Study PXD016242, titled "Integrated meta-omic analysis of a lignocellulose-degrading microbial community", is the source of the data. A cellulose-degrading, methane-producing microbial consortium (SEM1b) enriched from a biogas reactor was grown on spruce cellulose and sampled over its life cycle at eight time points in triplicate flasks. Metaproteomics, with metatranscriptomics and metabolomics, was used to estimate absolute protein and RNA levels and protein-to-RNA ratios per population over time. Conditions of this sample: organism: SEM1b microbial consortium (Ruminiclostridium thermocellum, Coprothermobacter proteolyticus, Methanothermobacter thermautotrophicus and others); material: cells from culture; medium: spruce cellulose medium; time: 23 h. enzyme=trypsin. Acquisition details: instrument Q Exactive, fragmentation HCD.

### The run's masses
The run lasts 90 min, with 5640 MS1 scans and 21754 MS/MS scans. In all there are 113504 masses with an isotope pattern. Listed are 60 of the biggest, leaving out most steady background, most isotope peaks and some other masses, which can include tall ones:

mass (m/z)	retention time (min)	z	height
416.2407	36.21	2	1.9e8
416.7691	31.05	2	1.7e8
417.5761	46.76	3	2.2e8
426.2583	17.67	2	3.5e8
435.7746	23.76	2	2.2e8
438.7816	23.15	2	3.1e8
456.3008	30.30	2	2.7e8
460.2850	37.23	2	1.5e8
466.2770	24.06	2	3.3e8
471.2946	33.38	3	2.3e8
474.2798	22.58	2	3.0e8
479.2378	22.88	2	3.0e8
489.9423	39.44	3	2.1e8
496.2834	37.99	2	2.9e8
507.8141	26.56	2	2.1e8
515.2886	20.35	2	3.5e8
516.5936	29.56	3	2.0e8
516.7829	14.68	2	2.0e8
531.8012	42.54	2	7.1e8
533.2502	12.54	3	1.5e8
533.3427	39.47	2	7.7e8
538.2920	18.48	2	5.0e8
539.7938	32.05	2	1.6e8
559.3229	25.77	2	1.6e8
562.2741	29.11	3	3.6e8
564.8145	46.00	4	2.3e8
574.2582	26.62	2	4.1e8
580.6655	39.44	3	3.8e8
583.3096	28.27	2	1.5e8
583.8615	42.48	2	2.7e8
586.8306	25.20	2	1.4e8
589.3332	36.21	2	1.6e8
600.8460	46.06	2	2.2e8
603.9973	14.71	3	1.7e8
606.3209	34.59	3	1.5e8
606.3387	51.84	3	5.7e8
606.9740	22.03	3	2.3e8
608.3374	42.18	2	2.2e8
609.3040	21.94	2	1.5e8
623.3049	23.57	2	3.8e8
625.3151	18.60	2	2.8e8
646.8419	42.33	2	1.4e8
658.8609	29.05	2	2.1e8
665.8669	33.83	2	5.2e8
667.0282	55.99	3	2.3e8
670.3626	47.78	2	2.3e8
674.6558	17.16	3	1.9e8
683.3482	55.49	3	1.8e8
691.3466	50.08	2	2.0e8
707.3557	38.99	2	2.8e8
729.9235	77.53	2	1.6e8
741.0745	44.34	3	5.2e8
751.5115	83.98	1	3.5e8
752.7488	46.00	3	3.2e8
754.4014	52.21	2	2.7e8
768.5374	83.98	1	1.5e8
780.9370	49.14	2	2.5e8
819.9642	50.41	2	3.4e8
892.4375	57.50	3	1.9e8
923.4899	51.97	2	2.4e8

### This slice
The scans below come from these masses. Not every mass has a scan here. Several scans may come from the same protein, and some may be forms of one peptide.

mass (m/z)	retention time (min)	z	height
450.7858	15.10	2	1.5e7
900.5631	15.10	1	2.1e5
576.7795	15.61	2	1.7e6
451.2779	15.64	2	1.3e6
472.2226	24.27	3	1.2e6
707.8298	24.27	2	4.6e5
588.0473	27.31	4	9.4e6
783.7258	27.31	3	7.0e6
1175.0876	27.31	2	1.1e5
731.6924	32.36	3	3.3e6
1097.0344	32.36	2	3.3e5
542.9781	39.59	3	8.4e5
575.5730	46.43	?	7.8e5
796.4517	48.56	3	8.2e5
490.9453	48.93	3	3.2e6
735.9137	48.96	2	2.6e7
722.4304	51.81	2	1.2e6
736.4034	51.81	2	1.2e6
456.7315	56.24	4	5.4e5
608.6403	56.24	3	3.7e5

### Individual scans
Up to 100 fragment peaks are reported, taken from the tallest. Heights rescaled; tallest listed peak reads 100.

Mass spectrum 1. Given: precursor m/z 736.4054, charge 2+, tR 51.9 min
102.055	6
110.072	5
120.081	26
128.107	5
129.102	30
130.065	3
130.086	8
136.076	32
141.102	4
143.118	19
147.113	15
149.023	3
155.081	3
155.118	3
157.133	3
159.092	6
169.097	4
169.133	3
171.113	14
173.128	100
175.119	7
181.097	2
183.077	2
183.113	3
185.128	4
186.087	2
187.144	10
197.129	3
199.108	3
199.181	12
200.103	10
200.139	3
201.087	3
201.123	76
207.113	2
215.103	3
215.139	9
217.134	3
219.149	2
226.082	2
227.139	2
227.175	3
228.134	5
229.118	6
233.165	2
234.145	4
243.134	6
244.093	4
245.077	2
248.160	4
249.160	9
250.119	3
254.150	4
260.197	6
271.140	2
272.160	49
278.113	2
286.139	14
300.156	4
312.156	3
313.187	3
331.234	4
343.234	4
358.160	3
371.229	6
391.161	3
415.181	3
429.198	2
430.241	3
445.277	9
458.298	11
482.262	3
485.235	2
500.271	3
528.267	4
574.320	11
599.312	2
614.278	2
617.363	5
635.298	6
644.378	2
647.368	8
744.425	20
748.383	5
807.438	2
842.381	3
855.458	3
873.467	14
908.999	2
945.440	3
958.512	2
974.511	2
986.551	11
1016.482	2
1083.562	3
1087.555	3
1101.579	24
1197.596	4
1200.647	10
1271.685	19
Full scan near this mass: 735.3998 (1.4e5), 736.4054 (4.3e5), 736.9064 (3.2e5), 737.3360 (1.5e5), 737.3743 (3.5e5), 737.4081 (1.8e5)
Peak labels:
- immonium E, 102.055
- y1-H2O, 129.102
- y1-NH3, 130.086
- int(VA-CO), 143.118
- y1, 147.113
- int(AL-CO), 157.133
- int(VA), 171.113
- a2, 173.128
- b2-H2O, 183.113
- int(AL), 185.128
- int(NA), 186.087
- b2, 201.123
- int(VN(+0.98)), 215.103
- int(LE-CO), 215.139
- int(EN-H2O), 226.082
- int(N(+0.98)L), 229.118
- int(LE), 243.134
- int(EN), 244.093
- b3-H2O, 254.150
- y2, 260.197
- b3, 272.160
- int(AVN(+0.98)), 286.139
- int(LEG), 300.156
- y3, 331.234
- a4, 343.234
- int(N(+0.98)LE), 358.160
- b4, 371.229
- int(N(+0.98)LEG), 415.181
- int(EGIE), 429.198
- y4, 445.277
- y5, 574.320
- y7, 744.425
- y8-H2O, 855.458
- y8, 873.467
- y9, 986.551
- y10-H2O, 1083.562
- y10, 1101.579
- y11, 1200.647
- y12, 1271.685
Peptide candidates:
* TVAVN(+0.98)LEGIENALK (99%)
Protein: Methyl-coenzyme M reductase I subunit beta (mcrB, O27236, Methanothermobacter thermautotrophicus)

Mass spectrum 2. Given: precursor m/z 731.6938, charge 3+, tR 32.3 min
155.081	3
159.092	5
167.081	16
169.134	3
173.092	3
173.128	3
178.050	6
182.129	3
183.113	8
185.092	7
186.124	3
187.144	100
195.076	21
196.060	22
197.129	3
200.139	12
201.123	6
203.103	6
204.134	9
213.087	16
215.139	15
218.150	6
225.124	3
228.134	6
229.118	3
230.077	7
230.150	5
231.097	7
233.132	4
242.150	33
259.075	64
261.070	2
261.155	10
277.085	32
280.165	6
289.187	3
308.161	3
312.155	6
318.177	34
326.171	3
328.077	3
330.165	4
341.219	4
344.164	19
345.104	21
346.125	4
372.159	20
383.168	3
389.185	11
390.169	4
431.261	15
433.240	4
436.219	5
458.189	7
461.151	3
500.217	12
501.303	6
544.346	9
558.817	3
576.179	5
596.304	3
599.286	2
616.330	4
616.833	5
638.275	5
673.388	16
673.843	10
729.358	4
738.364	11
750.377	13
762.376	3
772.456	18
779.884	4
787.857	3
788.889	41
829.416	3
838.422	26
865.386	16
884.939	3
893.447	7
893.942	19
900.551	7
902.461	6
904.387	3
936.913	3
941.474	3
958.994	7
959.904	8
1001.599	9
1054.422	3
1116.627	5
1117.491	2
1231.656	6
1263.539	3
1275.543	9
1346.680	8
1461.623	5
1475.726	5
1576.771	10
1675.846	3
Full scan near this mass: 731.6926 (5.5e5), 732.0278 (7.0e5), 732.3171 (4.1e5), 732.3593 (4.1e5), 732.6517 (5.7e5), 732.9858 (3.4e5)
Peak labels:
- int(VT-CO), 173.128
- int(VT-H2O), 183.113
- y2-H2O, 186.124
- int(QV-CO), 200.139
- int(VT), 201.123
- int(TE-CO), 203.103
- y2, 204.134
- b2-CH4SO, 213.087
- int(QV), 228.134
- int(VE), 229.118
- int(TK), 230.150
- int(TE), 231.097
- int(IQ), 242.150
- b2-H2O, 259.075
- y3, 261.155
- b2, 277.085
- int(VTE-H2O), 312.155
- y4, 318.177
- b3-CH4SO, 326.171
- int(VTE), 330.165
- int(IQV), 341.219
- int(TED), 346.125
- b3-H2O, 372.159
- int(M(+15.99)IQ), 389.185
- b3, 390.169
- y5, 431.261
- int(TEDD), 461.151
- b4-H2O, 500.217
- y10++, 501.303
- y6, 544.346
- y11++, 558.817
- b5-H2O, 599.286
- y12++, 616.330
- y12++ isotope, 616.833
- y7, 673.388
- y13++, 673.843
- y14-H2O++, 729.358
- y14++, 738.364
- y8, 772.456
- y15-H2O++, 779.884
- y15++, 788.889
- y16-H2O++, 829.416
- y16++, 838.422
- y17-H2O++, 893.447
- y17-NH3++, 893.942
- y9, 900.551
- y18++, 958.994
- y10, 1001.599
- y11, 1116.627
- y12, 1231.656
- y13, 1346.680
- y14, 1475.726
- y15, 1576.771
- y16, 1675.846
Peptide candidates:
* EM(+15.99)IQVTEDDDTKVELLGGGK (99%)
Protein: Methyl-coenzyme M reductase I subunit beta (mcrB, O27236, Methanothermobacter thermautotrophicus)

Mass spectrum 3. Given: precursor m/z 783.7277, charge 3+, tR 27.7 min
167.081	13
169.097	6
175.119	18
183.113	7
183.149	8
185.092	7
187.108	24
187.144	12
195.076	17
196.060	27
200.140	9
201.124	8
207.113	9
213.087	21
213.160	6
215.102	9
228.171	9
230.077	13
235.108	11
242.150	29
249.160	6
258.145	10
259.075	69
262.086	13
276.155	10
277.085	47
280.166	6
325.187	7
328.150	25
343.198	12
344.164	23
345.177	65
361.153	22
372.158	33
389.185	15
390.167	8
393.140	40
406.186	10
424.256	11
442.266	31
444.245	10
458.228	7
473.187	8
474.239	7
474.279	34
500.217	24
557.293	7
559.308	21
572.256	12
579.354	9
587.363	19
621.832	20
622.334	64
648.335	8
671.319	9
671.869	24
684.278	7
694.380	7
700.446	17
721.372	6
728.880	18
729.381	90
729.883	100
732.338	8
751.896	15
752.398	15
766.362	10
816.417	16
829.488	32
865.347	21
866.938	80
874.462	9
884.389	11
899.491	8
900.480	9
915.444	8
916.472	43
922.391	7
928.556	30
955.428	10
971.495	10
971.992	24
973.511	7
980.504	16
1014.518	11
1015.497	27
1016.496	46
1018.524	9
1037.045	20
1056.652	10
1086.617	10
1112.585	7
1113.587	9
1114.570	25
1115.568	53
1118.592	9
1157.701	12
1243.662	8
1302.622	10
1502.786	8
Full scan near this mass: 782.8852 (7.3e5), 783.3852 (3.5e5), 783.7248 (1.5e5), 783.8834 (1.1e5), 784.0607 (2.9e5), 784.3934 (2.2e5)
Relative to scan 2, this peptide measures about 156.10 Da heavier. Recurring here: scan 2's b2 and b3. Moved by the same mass: that scan's y4 to 474.279 (y5 here), y5 to 587.363 (y6 here), y6 to 700.446 (y7 here), y7 to 829.488 (y8 here), y8 to 928.556 (y9 here).
Peak labels:
- y1, 175.119
- b2-CH4SO, 213.087
- b2-H2O, 259.075
- b2, 277.085
- int(DTK), 345.177
- b3-H2O, 372.158
- int(M(+15.99)IQ), 389.185
- b3, 390.167
- int(IQVT), 442.266
- int(DTKV), 444.245
- int(QVTE), 458.228
- y5, 474.279
- b4-H2O, 500.217
- y11++, 579.354
- y6, 587.363
- y13++, 694.380
- y7, 700.446
- y14++, 751.896
- y14++ isotope, 752.398
- y15++, 816.417
- y8, 829.488
- y16++, 866.938
- y17++, 916.472
- y9, 928.556
- y18-H2O++, 971.495
- y18-NH3++, 971.992
- y18++, 980.504
- y19++, 1037.045
- y10, 1056.652
- y11, 1157.701
- y14, 1502.786
Peptide candidates:
* EM(+15.99)IQVTEDDDTKVELLGGGKR (99%)
Protein: Methyl-coenzyme M reductase I subunit beta (mcrB, O27236, Methanothermobacter thermautotrophicus)

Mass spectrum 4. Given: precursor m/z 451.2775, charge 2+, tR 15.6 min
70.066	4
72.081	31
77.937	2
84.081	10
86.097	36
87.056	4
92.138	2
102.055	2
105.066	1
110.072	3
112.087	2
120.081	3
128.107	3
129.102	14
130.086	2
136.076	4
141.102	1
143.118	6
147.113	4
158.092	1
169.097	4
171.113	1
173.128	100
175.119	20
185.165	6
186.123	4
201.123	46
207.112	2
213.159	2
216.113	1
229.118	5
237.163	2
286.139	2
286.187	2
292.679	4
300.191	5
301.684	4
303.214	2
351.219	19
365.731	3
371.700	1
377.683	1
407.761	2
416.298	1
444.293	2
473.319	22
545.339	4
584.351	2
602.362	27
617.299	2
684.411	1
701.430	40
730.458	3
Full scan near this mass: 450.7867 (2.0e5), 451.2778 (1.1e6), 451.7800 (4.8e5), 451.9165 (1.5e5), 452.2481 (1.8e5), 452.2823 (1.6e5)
Peak labels:
- immonium V, 72.081
- immonium K-NH3, 84.081
- immonium L/I, 86.097
- immonium R-NH3, 112.087
- int(GI-CO), 143.118
- y1-NH3, 158.092
- int(GI), 171.113
- a2, 173.128
- y1, 175.119
- int(IV-CO), 185.165
- b2, 201.123
- int(IV), 213.159
- int(VQ(+0.98)), 229.118
- y4++, 237.163
- int(VQ(+0.98)G), 286.139
- y2-NH3, 286.187
- b3, 300.191
- y5++, 301.684
- y2, 303.214
- y6++, 351.219
- y7++, 407.761
- y3, 416.298
- y4, 473.319
- y5, 602.362
- y6, 701.430
Peptide candidates:
* SIVQ(+0.98)GIKR (99%)
Protein: Methyl-coenzyme M reductase I subunit beta (mcrB, O27236, Methanothermobacter thermautotrophicus)

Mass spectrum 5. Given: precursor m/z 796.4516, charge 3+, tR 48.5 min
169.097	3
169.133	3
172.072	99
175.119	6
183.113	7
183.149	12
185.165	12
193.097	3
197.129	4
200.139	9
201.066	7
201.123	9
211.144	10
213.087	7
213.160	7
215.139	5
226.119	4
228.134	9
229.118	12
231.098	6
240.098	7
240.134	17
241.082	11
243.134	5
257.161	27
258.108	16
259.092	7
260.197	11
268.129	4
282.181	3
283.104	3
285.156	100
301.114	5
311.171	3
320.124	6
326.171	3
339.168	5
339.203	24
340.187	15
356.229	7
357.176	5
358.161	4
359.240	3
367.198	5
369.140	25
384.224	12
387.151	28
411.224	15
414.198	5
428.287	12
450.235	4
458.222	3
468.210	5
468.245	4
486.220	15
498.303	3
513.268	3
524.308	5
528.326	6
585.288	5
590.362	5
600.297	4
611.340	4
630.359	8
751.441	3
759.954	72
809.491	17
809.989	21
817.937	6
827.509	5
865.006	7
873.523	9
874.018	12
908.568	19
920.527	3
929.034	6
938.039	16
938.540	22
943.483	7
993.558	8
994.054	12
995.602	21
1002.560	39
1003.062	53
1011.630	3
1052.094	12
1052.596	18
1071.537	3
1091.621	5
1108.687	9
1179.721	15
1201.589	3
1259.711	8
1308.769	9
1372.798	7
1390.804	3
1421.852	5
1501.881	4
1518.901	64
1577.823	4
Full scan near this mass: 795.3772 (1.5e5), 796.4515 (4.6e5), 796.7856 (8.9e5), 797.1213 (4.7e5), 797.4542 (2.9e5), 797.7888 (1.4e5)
Peak labels:
- int(PA), 169.097
- int(VP-CO), 169.133
- b2, 172.072
- int(LS-H2O), 183.113
- int(PL-CO), 183.149
- int(LV-CO), 185.165
- int(VP), 197.129
- int(NL-CO), 200.139
- int(LS), 201.123
- int(PL), 211.144
- int(LV), 213.160
- int(LE-CO), 215.139
- int(NL), 228.134
- int(VE), 229.118
- int(EE-CO), 231.098
- int(EQ-H2O), 240.098
- int(EE-H2O), 241.082
- int(LE), 243.134
- a3, 257.161
- int(EQ), 258.108
- int(EE), 259.092
- y2, 260.197
- b3-NH3, 268.129
- int(PAI), 282.181
- b3, 285.156
- int(EQV-H2O), 339.168
- int(PLE), 340.187
- a4, 356.229
- int(EQV), 357.176
- int(VEE), 358.161
- b4-NH3, 367.198
- int(EEQ-H2O), 369.140
- b4, 384.224
- int(EEQ), 387.151
- int(PLEA), 411.224
- y4, 428.287
- int(VEEQ), 486.220
- y9++, 498.303
- b5, 513.268
- int(PLEAL), 524.308
- y11++, 590.362
- int(PLEALS), 611.340
- y14-NH3++, 751.441
- y14++, 759.954
- y15++, 809.491
- y15++ isotope, 809.989
- y16-NH3++, 865.006
- y16++, 873.523
- y16++ isotope, 874.018
- y8, 908.568
- y17-H2O++, 929.034
- y17++, 938.039
- y17++ isotope, 938.540
- y18-H2O++, 993.558
- y18-NH3++, 994.054
- y9, 995.602
- y18++, 1002.560
- y18++ isotope, 1003.062
- y19++, 1052.094
- y19++ isotope, 1052.596
- y10, 1108.687
- y11, 1179.721
- y12, 1308.769
- y13, 1421.852
- y14-NH3, 1501.881
- y14, 1518.901
Peptide candidates:
* GNLVEEQVPLEALSPLRNPAIK (99%)
Protein: Methyl-coenzyme M reductase I subunit beta (mcrB, O27236, Methanothermobacter thermautotrophicus)

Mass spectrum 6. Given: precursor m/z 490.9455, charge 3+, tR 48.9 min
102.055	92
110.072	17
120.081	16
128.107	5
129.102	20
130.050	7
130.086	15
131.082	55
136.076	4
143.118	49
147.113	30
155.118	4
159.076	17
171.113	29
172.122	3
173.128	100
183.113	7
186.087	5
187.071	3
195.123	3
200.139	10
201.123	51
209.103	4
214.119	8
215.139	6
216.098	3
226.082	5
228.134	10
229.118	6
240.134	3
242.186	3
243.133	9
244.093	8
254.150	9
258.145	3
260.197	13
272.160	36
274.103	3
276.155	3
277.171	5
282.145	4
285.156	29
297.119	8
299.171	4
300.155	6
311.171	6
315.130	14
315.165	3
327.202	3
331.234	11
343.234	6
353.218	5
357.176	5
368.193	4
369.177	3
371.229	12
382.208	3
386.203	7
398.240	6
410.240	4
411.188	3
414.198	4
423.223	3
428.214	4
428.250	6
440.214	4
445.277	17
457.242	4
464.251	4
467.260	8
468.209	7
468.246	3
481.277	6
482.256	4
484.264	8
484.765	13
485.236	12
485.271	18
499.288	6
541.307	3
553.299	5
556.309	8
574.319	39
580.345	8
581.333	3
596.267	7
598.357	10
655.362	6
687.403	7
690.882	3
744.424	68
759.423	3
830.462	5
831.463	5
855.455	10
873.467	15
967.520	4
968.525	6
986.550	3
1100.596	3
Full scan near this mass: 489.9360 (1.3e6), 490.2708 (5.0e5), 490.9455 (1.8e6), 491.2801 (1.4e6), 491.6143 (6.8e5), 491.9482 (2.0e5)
Relative to scan 1, the neutral mass is about 0.98 Da lighter. Shared peaks include that scan's y1, y2, y3, y4, y5, y7, y8 and y9. Moved by the same mass: scan 1's y10 to 1100.596.
Peak labels:
- immonium E, 102.055
- y1-H2O, 129.102
- y1-NH3, 130.086
- int(VA-CO), 143.118
- y1, 147.113
- int(VA), 171.113
- a2, 173.128
- b2-H2O, 183.113
- int(NA), 186.087
- int(EG), 187.071
- int(NL-CO), 200.139
- b2, 201.123
- int(VN), 214.119
- int(LE-CO), 215.139
- int(EN-CO), 216.098
- int(EN-H2O), 226.082
- int(NL), 228.134
- y2-H2O, 242.186
- int(LE), 243.133
- int(EN), 244.093
- b3-H2O, 254.150
- y2, 260.197
- b3, 272.160
- int(LEG-H2O), 282.145
- int(AVN), 285.156
- int(ENA-H2O), 297.119
- int(NAL), 299.171
- int(LEG), 300.155
- int(ENA), 315.130
- int(VNL), 327.202
- y3, 331.234
- a4, 343.234
- b4-H2O, 353.218
- int(NLE), 357.176
- b4, 371.229
- int(AVNL), 398.240
- int(NLEG), 414.198
- int(IENA), 428.214
- y4-NH3, 428.250
- y4, 445.277
- b5-H2O, 467.260
- b5-NH3, 468.246
- b5, 485.271
- y5-H2O, 556.309
- y5, 574.319
- b6-H2O, 580.345
- b6-NH3, 581.333
- b6, 598.357
- y6, 687.403
- y7, 744.424
- y8-H2O, 855.455
- y8, 873.467
- y9, 986.550
- y10, 1100.596
Peptide candidates:
* TVAVNLEGIENALK (99%)
Protein: Methyl-coenzyme M reductase I subunit beta (mcrB, O27236, Methanothermobacter thermautotrophicus)
Probable second peptide in the scan: SADLIHALEQLEK, 3+, precursor 489.60. Ions: b2 159.076, b3 274.103, y2 276.155, y6 759.423, y7 830.462, y8 967.520

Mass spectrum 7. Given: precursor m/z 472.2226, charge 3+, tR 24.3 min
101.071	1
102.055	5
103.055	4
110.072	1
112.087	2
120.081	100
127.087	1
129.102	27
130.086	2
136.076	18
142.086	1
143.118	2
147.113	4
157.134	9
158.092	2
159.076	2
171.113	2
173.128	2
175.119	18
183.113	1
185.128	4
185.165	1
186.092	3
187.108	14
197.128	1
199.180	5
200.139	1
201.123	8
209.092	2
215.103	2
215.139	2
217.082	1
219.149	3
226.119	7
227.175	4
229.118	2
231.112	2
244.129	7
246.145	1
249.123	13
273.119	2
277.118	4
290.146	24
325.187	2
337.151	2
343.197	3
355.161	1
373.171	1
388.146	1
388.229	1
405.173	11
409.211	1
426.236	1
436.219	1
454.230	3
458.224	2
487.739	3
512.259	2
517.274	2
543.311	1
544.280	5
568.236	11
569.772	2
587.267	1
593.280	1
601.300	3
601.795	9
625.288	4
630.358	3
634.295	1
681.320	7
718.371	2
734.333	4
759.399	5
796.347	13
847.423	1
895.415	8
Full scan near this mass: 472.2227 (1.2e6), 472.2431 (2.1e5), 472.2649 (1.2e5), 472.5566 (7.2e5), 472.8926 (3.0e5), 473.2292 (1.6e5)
Peak labels:
- immonium E, 102.055
- immonium R-NH3, 112.087
- immonium F, 120.081
- immonium Y, 136.076
- y1-NH3, 158.092
- y1, 175.119
- int(VD-CO), 187.108
- int(DL-CO), 201.123
- int(VD), 215.103
- int(DL), 229.118
- int(DK), 244.129
- a2, 249.123
- y2-NH3, 273.119
- b2, 277.118
- y2, 290.146
- int(DKV), 343.197
- int(EDK-H2O), 355.161
- int(EDK), 373.171
- y3-NH3, 388.146
- y3, 405.173
- int(DKVD), 458.224
- y8++, 512.259
- y4, 568.236
- y9++, 569.772
- b5-H2O, 601.300
- y10-H2O++, 625.288
- y10++, 634.295
- y5, 681.320
- b6, 734.333
- y6, 796.347
- b7, 847.423
- y7, 895.415
Peptide candidates:
* FEDKVDLYDDR (99%)
Protein: Methyl-coenzyme M reductase I subunit beta (mcrB, O27236, Methanothermobacter thermautotrophicus)

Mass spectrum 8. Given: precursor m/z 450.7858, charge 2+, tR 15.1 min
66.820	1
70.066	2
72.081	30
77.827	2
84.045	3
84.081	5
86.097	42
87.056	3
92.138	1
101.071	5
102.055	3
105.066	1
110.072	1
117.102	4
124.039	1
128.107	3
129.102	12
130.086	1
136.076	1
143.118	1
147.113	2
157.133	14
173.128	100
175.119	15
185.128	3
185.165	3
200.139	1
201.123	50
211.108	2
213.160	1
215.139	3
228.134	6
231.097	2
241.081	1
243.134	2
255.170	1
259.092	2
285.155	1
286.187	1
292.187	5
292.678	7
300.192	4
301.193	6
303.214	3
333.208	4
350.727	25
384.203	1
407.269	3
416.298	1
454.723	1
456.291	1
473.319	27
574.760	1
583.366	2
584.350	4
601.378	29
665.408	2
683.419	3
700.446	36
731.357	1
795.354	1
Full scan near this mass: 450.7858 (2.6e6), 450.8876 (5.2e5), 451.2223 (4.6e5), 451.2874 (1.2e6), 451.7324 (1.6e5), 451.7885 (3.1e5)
Against scan 4, this peptide measures about 0.98 Da lighter. Shared peaks include scan 4's b2, b3, y1, y2, y3 and y4. Moved by the same mass, divided by the ion's charge: that scan's y5 to 601.378, y5++ to 301.193, y6 to 700.446, y6++ to 350.727, y7++ to 407.269.
Peak labels:
- immonium V, 72.081
- immonium Q-NH3, 84.045
- immonium K-NH3, 84.081
- immonium L/I, 86.097
- immonium Q, 101.071
- a2, 173.128
- y1, 175.119
- int(IV-CO), 185.165
- int(VQ-CO), 200.139
- b2, 201.123
- int(IV), 213.160
- int(VQ), 228.134
- int(VQG), 285.155
- y2-NH3, 286.187
- y5-NH3++, 292.678
- b3, 300.192
- y5++, 301.193
- y2, 303.214
- y6++, 350.727
- y7++, 407.269
- y3, 416.298
- y4-NH3, 456.291
- y4, 473.319
- y5-NH3, 584.350
- y5, 601.378
- y6-NH3, 683.419
- y6, 700.446
Peptide candidates:
* SIVQGIKR (99%)
Protein: Methyl-coenzyme M reductase I subunit beta (mcrB, O27236, Methanothermobacter thermautotrophicus)

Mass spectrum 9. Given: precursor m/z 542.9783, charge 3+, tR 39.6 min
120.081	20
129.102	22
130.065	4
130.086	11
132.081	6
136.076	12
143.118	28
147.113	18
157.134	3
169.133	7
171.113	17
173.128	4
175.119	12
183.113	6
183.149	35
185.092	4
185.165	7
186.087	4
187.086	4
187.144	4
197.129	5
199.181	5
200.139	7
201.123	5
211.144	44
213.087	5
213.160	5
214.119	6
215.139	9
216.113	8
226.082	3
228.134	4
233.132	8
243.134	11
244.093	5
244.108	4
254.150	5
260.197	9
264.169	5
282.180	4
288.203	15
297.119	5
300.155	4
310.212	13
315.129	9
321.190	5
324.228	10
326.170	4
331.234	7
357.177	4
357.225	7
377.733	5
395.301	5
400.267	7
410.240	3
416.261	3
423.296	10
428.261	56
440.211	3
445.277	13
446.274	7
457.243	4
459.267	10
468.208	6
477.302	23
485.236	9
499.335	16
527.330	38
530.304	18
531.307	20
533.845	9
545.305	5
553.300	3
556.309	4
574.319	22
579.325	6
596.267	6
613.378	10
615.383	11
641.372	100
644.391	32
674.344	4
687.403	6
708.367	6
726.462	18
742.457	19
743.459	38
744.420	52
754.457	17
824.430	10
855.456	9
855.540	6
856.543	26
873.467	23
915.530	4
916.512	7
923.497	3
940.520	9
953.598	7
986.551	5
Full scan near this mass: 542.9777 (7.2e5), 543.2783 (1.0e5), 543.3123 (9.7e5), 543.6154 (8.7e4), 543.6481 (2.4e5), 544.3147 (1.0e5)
Relative to scan 6, this peptide measures about 156.10 Da heavier. The peaks in common include that scan's y2, y3, y4, y5, y6, y7, y8 and y9. Shifted by that mass: that scan's b2 to 357.225 (b3 here), b3 to 428.261 (b4 here), b4 to 527.330 (b5 here), b5 to 641.372 (b6 here), b6 to 754.457 (b7 here).
Peak labels:
- y1-H2O, 129.102
- y1-NH3, 130.086
- y1, 147.113
- y2, 260.197
- b5++, 264.169
- int(ENA-H2O), 297.119
- int(LEG), 300.155
- int(ENA), 315.129
- b6++, 321.190
- y3, 331.234
- int(NLE), 357.177
- b3, 357.225
- b7++, 377.733
- a4, 400.267
- b4, 428.261
- y4, 445.277
- a5, 499.335
- b5, 527.330
- y5-H2O, 556.309
- y5, 574.319
- a6, 613.378
- b6, 641.372
- y6, 687.403
- a7, 726.462
- y7, 744.420
- b7, 754.457
- y8-H2O, 855.456
- y8, 873.467
- b9-NH3, 923.497
- b9, 940.520
- y9, 986.551
Peptide candidates:
* RTVAVNLEGIENALK (99%)
Protein: Methyl-coenzyme M reductase I subunit beta (mcrB, O27236, Methanothermobacter thermautotrophicus)

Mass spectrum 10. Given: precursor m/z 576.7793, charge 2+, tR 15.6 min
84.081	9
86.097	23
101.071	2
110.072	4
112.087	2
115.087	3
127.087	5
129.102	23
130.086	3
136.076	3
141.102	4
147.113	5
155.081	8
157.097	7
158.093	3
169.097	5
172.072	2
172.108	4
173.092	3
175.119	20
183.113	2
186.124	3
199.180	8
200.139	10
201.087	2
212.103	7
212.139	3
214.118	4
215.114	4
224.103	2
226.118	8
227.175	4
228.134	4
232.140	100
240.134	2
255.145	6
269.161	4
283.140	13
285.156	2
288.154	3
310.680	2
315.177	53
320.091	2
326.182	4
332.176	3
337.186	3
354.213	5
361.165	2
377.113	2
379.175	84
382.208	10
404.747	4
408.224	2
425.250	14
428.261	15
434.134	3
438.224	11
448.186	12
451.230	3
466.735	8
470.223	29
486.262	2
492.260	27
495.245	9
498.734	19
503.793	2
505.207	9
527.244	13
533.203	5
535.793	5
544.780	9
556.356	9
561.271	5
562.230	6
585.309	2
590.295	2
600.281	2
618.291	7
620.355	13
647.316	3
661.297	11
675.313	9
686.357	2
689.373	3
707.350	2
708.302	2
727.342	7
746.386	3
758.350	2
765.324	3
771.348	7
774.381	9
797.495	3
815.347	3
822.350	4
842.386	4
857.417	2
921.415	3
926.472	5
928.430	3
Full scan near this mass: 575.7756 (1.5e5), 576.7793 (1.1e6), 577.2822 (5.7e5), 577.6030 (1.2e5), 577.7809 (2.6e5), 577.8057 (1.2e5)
Peak labels:
- immonium K-NH3, 84.081
- immonium L/I, 86.097
- immonium R-NH3, 112.087
- int(GP-CO), 127.087
- a2, 129.102
- int(PA-CO), 141.102
- int(GP), 155.081
- b2, 157.097
- y1-NH3, 158.093
- int(PA), 169.097
- y1, 175.119
- a3, 186.124
- int(GGP), 212.103
- b3, 214.118
- y2-NH3, 215.114
- int(GPA), 226.118
- y2, 232.140
- int(GGPA), 283.140
- y5++, 310.680
- y3-CH4SO, 315.177
- int(PAC(+47.98)), 320.091
- a5, 354.213
- y3-H2O, 361.165
- int(GPAC(+47.98)), 377.113
- y3, 379.175
- b5, 382.208
- y4-CH4SO, 428.261
- y8-CH4SO++, 438.224
- int(PAC(+47.98)K), 448.186
- y9-CH4SO++, 466.735
- y8++, 470.223
- y4, 492.260
- y10-CH4SO++, 495.245
- y9++, 498.734
- a6, 505.207
- y10++, 527.244
- b6, 533.203
- p-CH4SO++, 544.780
- y5-CH4SO, 556.356
- int(PAC(+47.98)KI), 561.271
- y5, 620.355
- b7, 661.297
- y6-CH4SO, 707.350
- int(PAC(+47.98)KIM(+15.99)), 708.302
- a8, 746.386
- y6, 771.348
- b8, 774.381
- y7, 842.386
- b9-CH4SO, 857.417
- b9, 921.415
Peptide candidates:
* VGGPAC(+47.98)KIM(+15.99)GR (90%)
Protein: Methyl-coenzyme M reductase I subunit beta (mcrB, O27236, Methanothermobacter thermautotrophicus)

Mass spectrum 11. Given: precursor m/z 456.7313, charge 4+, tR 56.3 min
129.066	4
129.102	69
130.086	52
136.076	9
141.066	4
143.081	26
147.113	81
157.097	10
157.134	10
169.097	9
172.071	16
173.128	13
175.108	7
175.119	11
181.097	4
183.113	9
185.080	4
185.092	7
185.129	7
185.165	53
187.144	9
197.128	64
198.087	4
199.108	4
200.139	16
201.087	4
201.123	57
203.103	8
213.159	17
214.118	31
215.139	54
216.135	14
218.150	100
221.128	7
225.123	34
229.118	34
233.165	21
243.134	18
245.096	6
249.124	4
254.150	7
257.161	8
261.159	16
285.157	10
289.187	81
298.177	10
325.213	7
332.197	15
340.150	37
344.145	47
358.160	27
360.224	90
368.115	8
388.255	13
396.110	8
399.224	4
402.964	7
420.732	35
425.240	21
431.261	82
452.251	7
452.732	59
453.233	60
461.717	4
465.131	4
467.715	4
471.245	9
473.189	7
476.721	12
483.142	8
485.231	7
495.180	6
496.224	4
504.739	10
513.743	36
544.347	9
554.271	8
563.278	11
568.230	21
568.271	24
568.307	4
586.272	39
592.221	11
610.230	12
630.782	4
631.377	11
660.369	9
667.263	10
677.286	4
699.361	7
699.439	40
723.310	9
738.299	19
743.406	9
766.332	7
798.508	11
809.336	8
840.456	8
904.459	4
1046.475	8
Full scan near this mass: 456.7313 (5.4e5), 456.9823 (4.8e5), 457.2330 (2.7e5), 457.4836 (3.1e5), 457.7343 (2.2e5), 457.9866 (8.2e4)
Peak labels:
- y1-H2O, 129.102
- y1-NH3, 130.086
- int(AA), 143.081
- y1, 147.113
- int(VG), 157.097
- int(IA-CO), 157.134
- int(GN), 172.071
- int(IA), 185.129
- int(IV-CO), 185.165
- y2-H2O, 200.139
- y2-NH3, 201.123
- int(IV), 213.159
- int(AAA), 214.118
- a2, 215.139
- y5++, 216.135
- y2, 218.150
- b2-H2O, 225.123
- int(LD), 229.118
- b2, 243.134
- int(AAAA), 285.157
- y3, 289.187
- b3-H2O, 340.150
- int(DLD), 344.145
- b3, 358.160
- y4, 360.224
- int(GNAE(+23.96)), 396.110
- y5, 431.261
- b4-H2O, 453.233
- b4, 471.245
- y10-NH3++, 476.721
- y10++, 485.231
- y11-H2O++, 504.739
- y11++, 513.743
- y6, 544.347
- y12-H2O++, 554.271
- y12++, 563.278
- b5, 586.272
- y7, 631.377
- b6, 699.361
Peptide candidates:
* ELDLDIVGNAESIAAAAK + an aluminium ion in place of three protons (+23.958 Da) (site open) (90%)
Protein: Methyl-coenzyme M reductase I subunit beta (mcrB, O27236, Methanothermobacter thermautotrophicus)

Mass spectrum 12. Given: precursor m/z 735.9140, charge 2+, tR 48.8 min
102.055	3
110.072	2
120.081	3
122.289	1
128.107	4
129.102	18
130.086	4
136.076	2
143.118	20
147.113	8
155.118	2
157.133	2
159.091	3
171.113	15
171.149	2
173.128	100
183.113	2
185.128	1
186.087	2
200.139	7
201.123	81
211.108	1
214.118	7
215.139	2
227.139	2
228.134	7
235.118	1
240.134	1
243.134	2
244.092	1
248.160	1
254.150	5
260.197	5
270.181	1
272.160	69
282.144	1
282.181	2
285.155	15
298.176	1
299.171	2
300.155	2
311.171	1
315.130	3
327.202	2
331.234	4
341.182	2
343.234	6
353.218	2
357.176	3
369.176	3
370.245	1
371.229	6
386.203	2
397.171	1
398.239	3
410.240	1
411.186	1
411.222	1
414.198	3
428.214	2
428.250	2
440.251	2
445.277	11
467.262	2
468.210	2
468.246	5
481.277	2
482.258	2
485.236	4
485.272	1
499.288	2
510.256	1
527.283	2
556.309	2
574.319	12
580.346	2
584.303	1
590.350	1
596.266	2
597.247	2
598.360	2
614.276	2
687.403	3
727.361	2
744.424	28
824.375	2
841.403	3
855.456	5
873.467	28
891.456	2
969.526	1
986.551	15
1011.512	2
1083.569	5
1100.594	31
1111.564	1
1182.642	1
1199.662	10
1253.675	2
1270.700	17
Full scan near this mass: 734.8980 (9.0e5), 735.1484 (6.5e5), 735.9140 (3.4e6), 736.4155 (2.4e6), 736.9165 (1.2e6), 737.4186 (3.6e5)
The same neutral mass as scan 6, at another charge and at about the same time. Shared peaks include scan 6's y3, y4, y5, y6, y7, y8, y9 and y10.
Peak labels:
- immonium E, 102.055
- y1-H2O, 129.102
- y1-NH3, 130.086
- int(VA-CO), 143.118
- y1, 147.113
- int(AL-CO), 157.133
- int(VA), 171.113
- a2, 173.128
- b2-H2O, 183.113
- int(AL), 185.128
- int(NA), 186.087
- int(NL-CO), 200.139
- b2, 201.123
- int(VN), 214.118
- int(LE-CO), 215.139
- int(NL), 228.134
- int(LE), 243.134
- int(EN), 244.092
- b3-H2O, 254.150
- y2, 260.197
- int(VAV), 270.181
- b3, 272.160
- int(LEG-H2O), 282.144
- int(AVN), 285.155
- int(NAL), 299.171
- int(LEG), 300.155
- int(ENA), 315.130
- int(VNL), 327.202
- y3, 331.234
- a4, 343.234
- b4-H2O, 353.218
- int(NLE), 357.176
- b4, 371.229
- int(AVNL), 398.239
- int(NLEG), 414.198
- int(IENA), 428.214
- y4-NH3, 428.250
- y4, 445.277
- b5-H2O, 467.262
- b5-NH3, 468.246
- b5, 485.272
- y5-H2O, 556.309
- y5, 574.319
- b6-H2O, 580.346
- b6, 598.360
- y6, 687.403
- y7, 744.424
- y8-H2O, 855.456
- y8, 873.467
- y9-NH3, 969.526
- y9, 986.551
- y10-NH3, 1083.569
- y10, 1100.594
- y11-NH3, 1182.642
- y11, 1199.662
- y12-NH3, 1253.675
- y12, 1270.700
Peptide candidates:
* TVAVNLEGIENALK (99%)
Protein: Methyl-coenzyme M reductase I subunit beta (mcrB, O27236, Methanothermobacter thermautotrophicus)

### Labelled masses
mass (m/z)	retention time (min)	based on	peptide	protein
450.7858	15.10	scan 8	SIVQGIKR	mcrB
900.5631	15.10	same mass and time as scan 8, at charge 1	SIVQGIKR	mcrB
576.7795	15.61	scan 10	VGGPAC(+47.98)KIM(+15.99)GR	mcrB
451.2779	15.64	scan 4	SIVQ(+0.98)GIKR	mcrB
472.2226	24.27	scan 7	FEDKVDLYDDR	mcrB
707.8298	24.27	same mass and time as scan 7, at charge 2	FEDKVDLYDDR	mcrB
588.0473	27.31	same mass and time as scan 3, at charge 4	EM(+15.99)IQVTEDDDTKVELLGGGKR	mcrB
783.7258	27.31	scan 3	EM(+15.99)IQVTEDDDTKVELLGGGKR	mcrB
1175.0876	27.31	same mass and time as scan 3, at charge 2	EM(+15.99)IQVTEDDDTKVELLGGGKR	mcrB
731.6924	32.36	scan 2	EM(+15.99)IQVTEDDDTKVELLGGGK	mcrB
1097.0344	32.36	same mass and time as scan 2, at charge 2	EM(+15.99)IQVTEDDDTKVELLGGGK	mcrB
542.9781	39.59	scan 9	RTVAVNLEGIENALK	mcrB
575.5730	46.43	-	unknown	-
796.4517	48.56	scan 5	GNLVEEQVPLEALSPLRNPAIK	mcrB
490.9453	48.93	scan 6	TVAVNLEGIENALK	mcrB
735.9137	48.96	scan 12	TVAVNLEGIENALK	mcrB
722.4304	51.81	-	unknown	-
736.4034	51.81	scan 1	TVAVN(+0.98)LEGIENALK	mcrB
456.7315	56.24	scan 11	ELDLDIVGNAESIAAAAK with an aluminium ion in place of three protons (+23.958 Da) (unlocalised)	mcrB
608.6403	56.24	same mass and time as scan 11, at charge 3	ELDLDIVGNAESIAAAAK, carrying an aluminium ion in place of three protons (+23.958 Da) at an undetermined site	mcrB

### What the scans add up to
- Scans 1, 2, 3, 4, 5, 6, 7, 8, 9, 10, 11 and 12: 9 peptides of Methyl-coenzyme M reductase I subunit beta (mcrB, O27236, Methanothermobacter thermautotrophicus). These scans cover residues 4-58 and 62-111 of its 443 residues.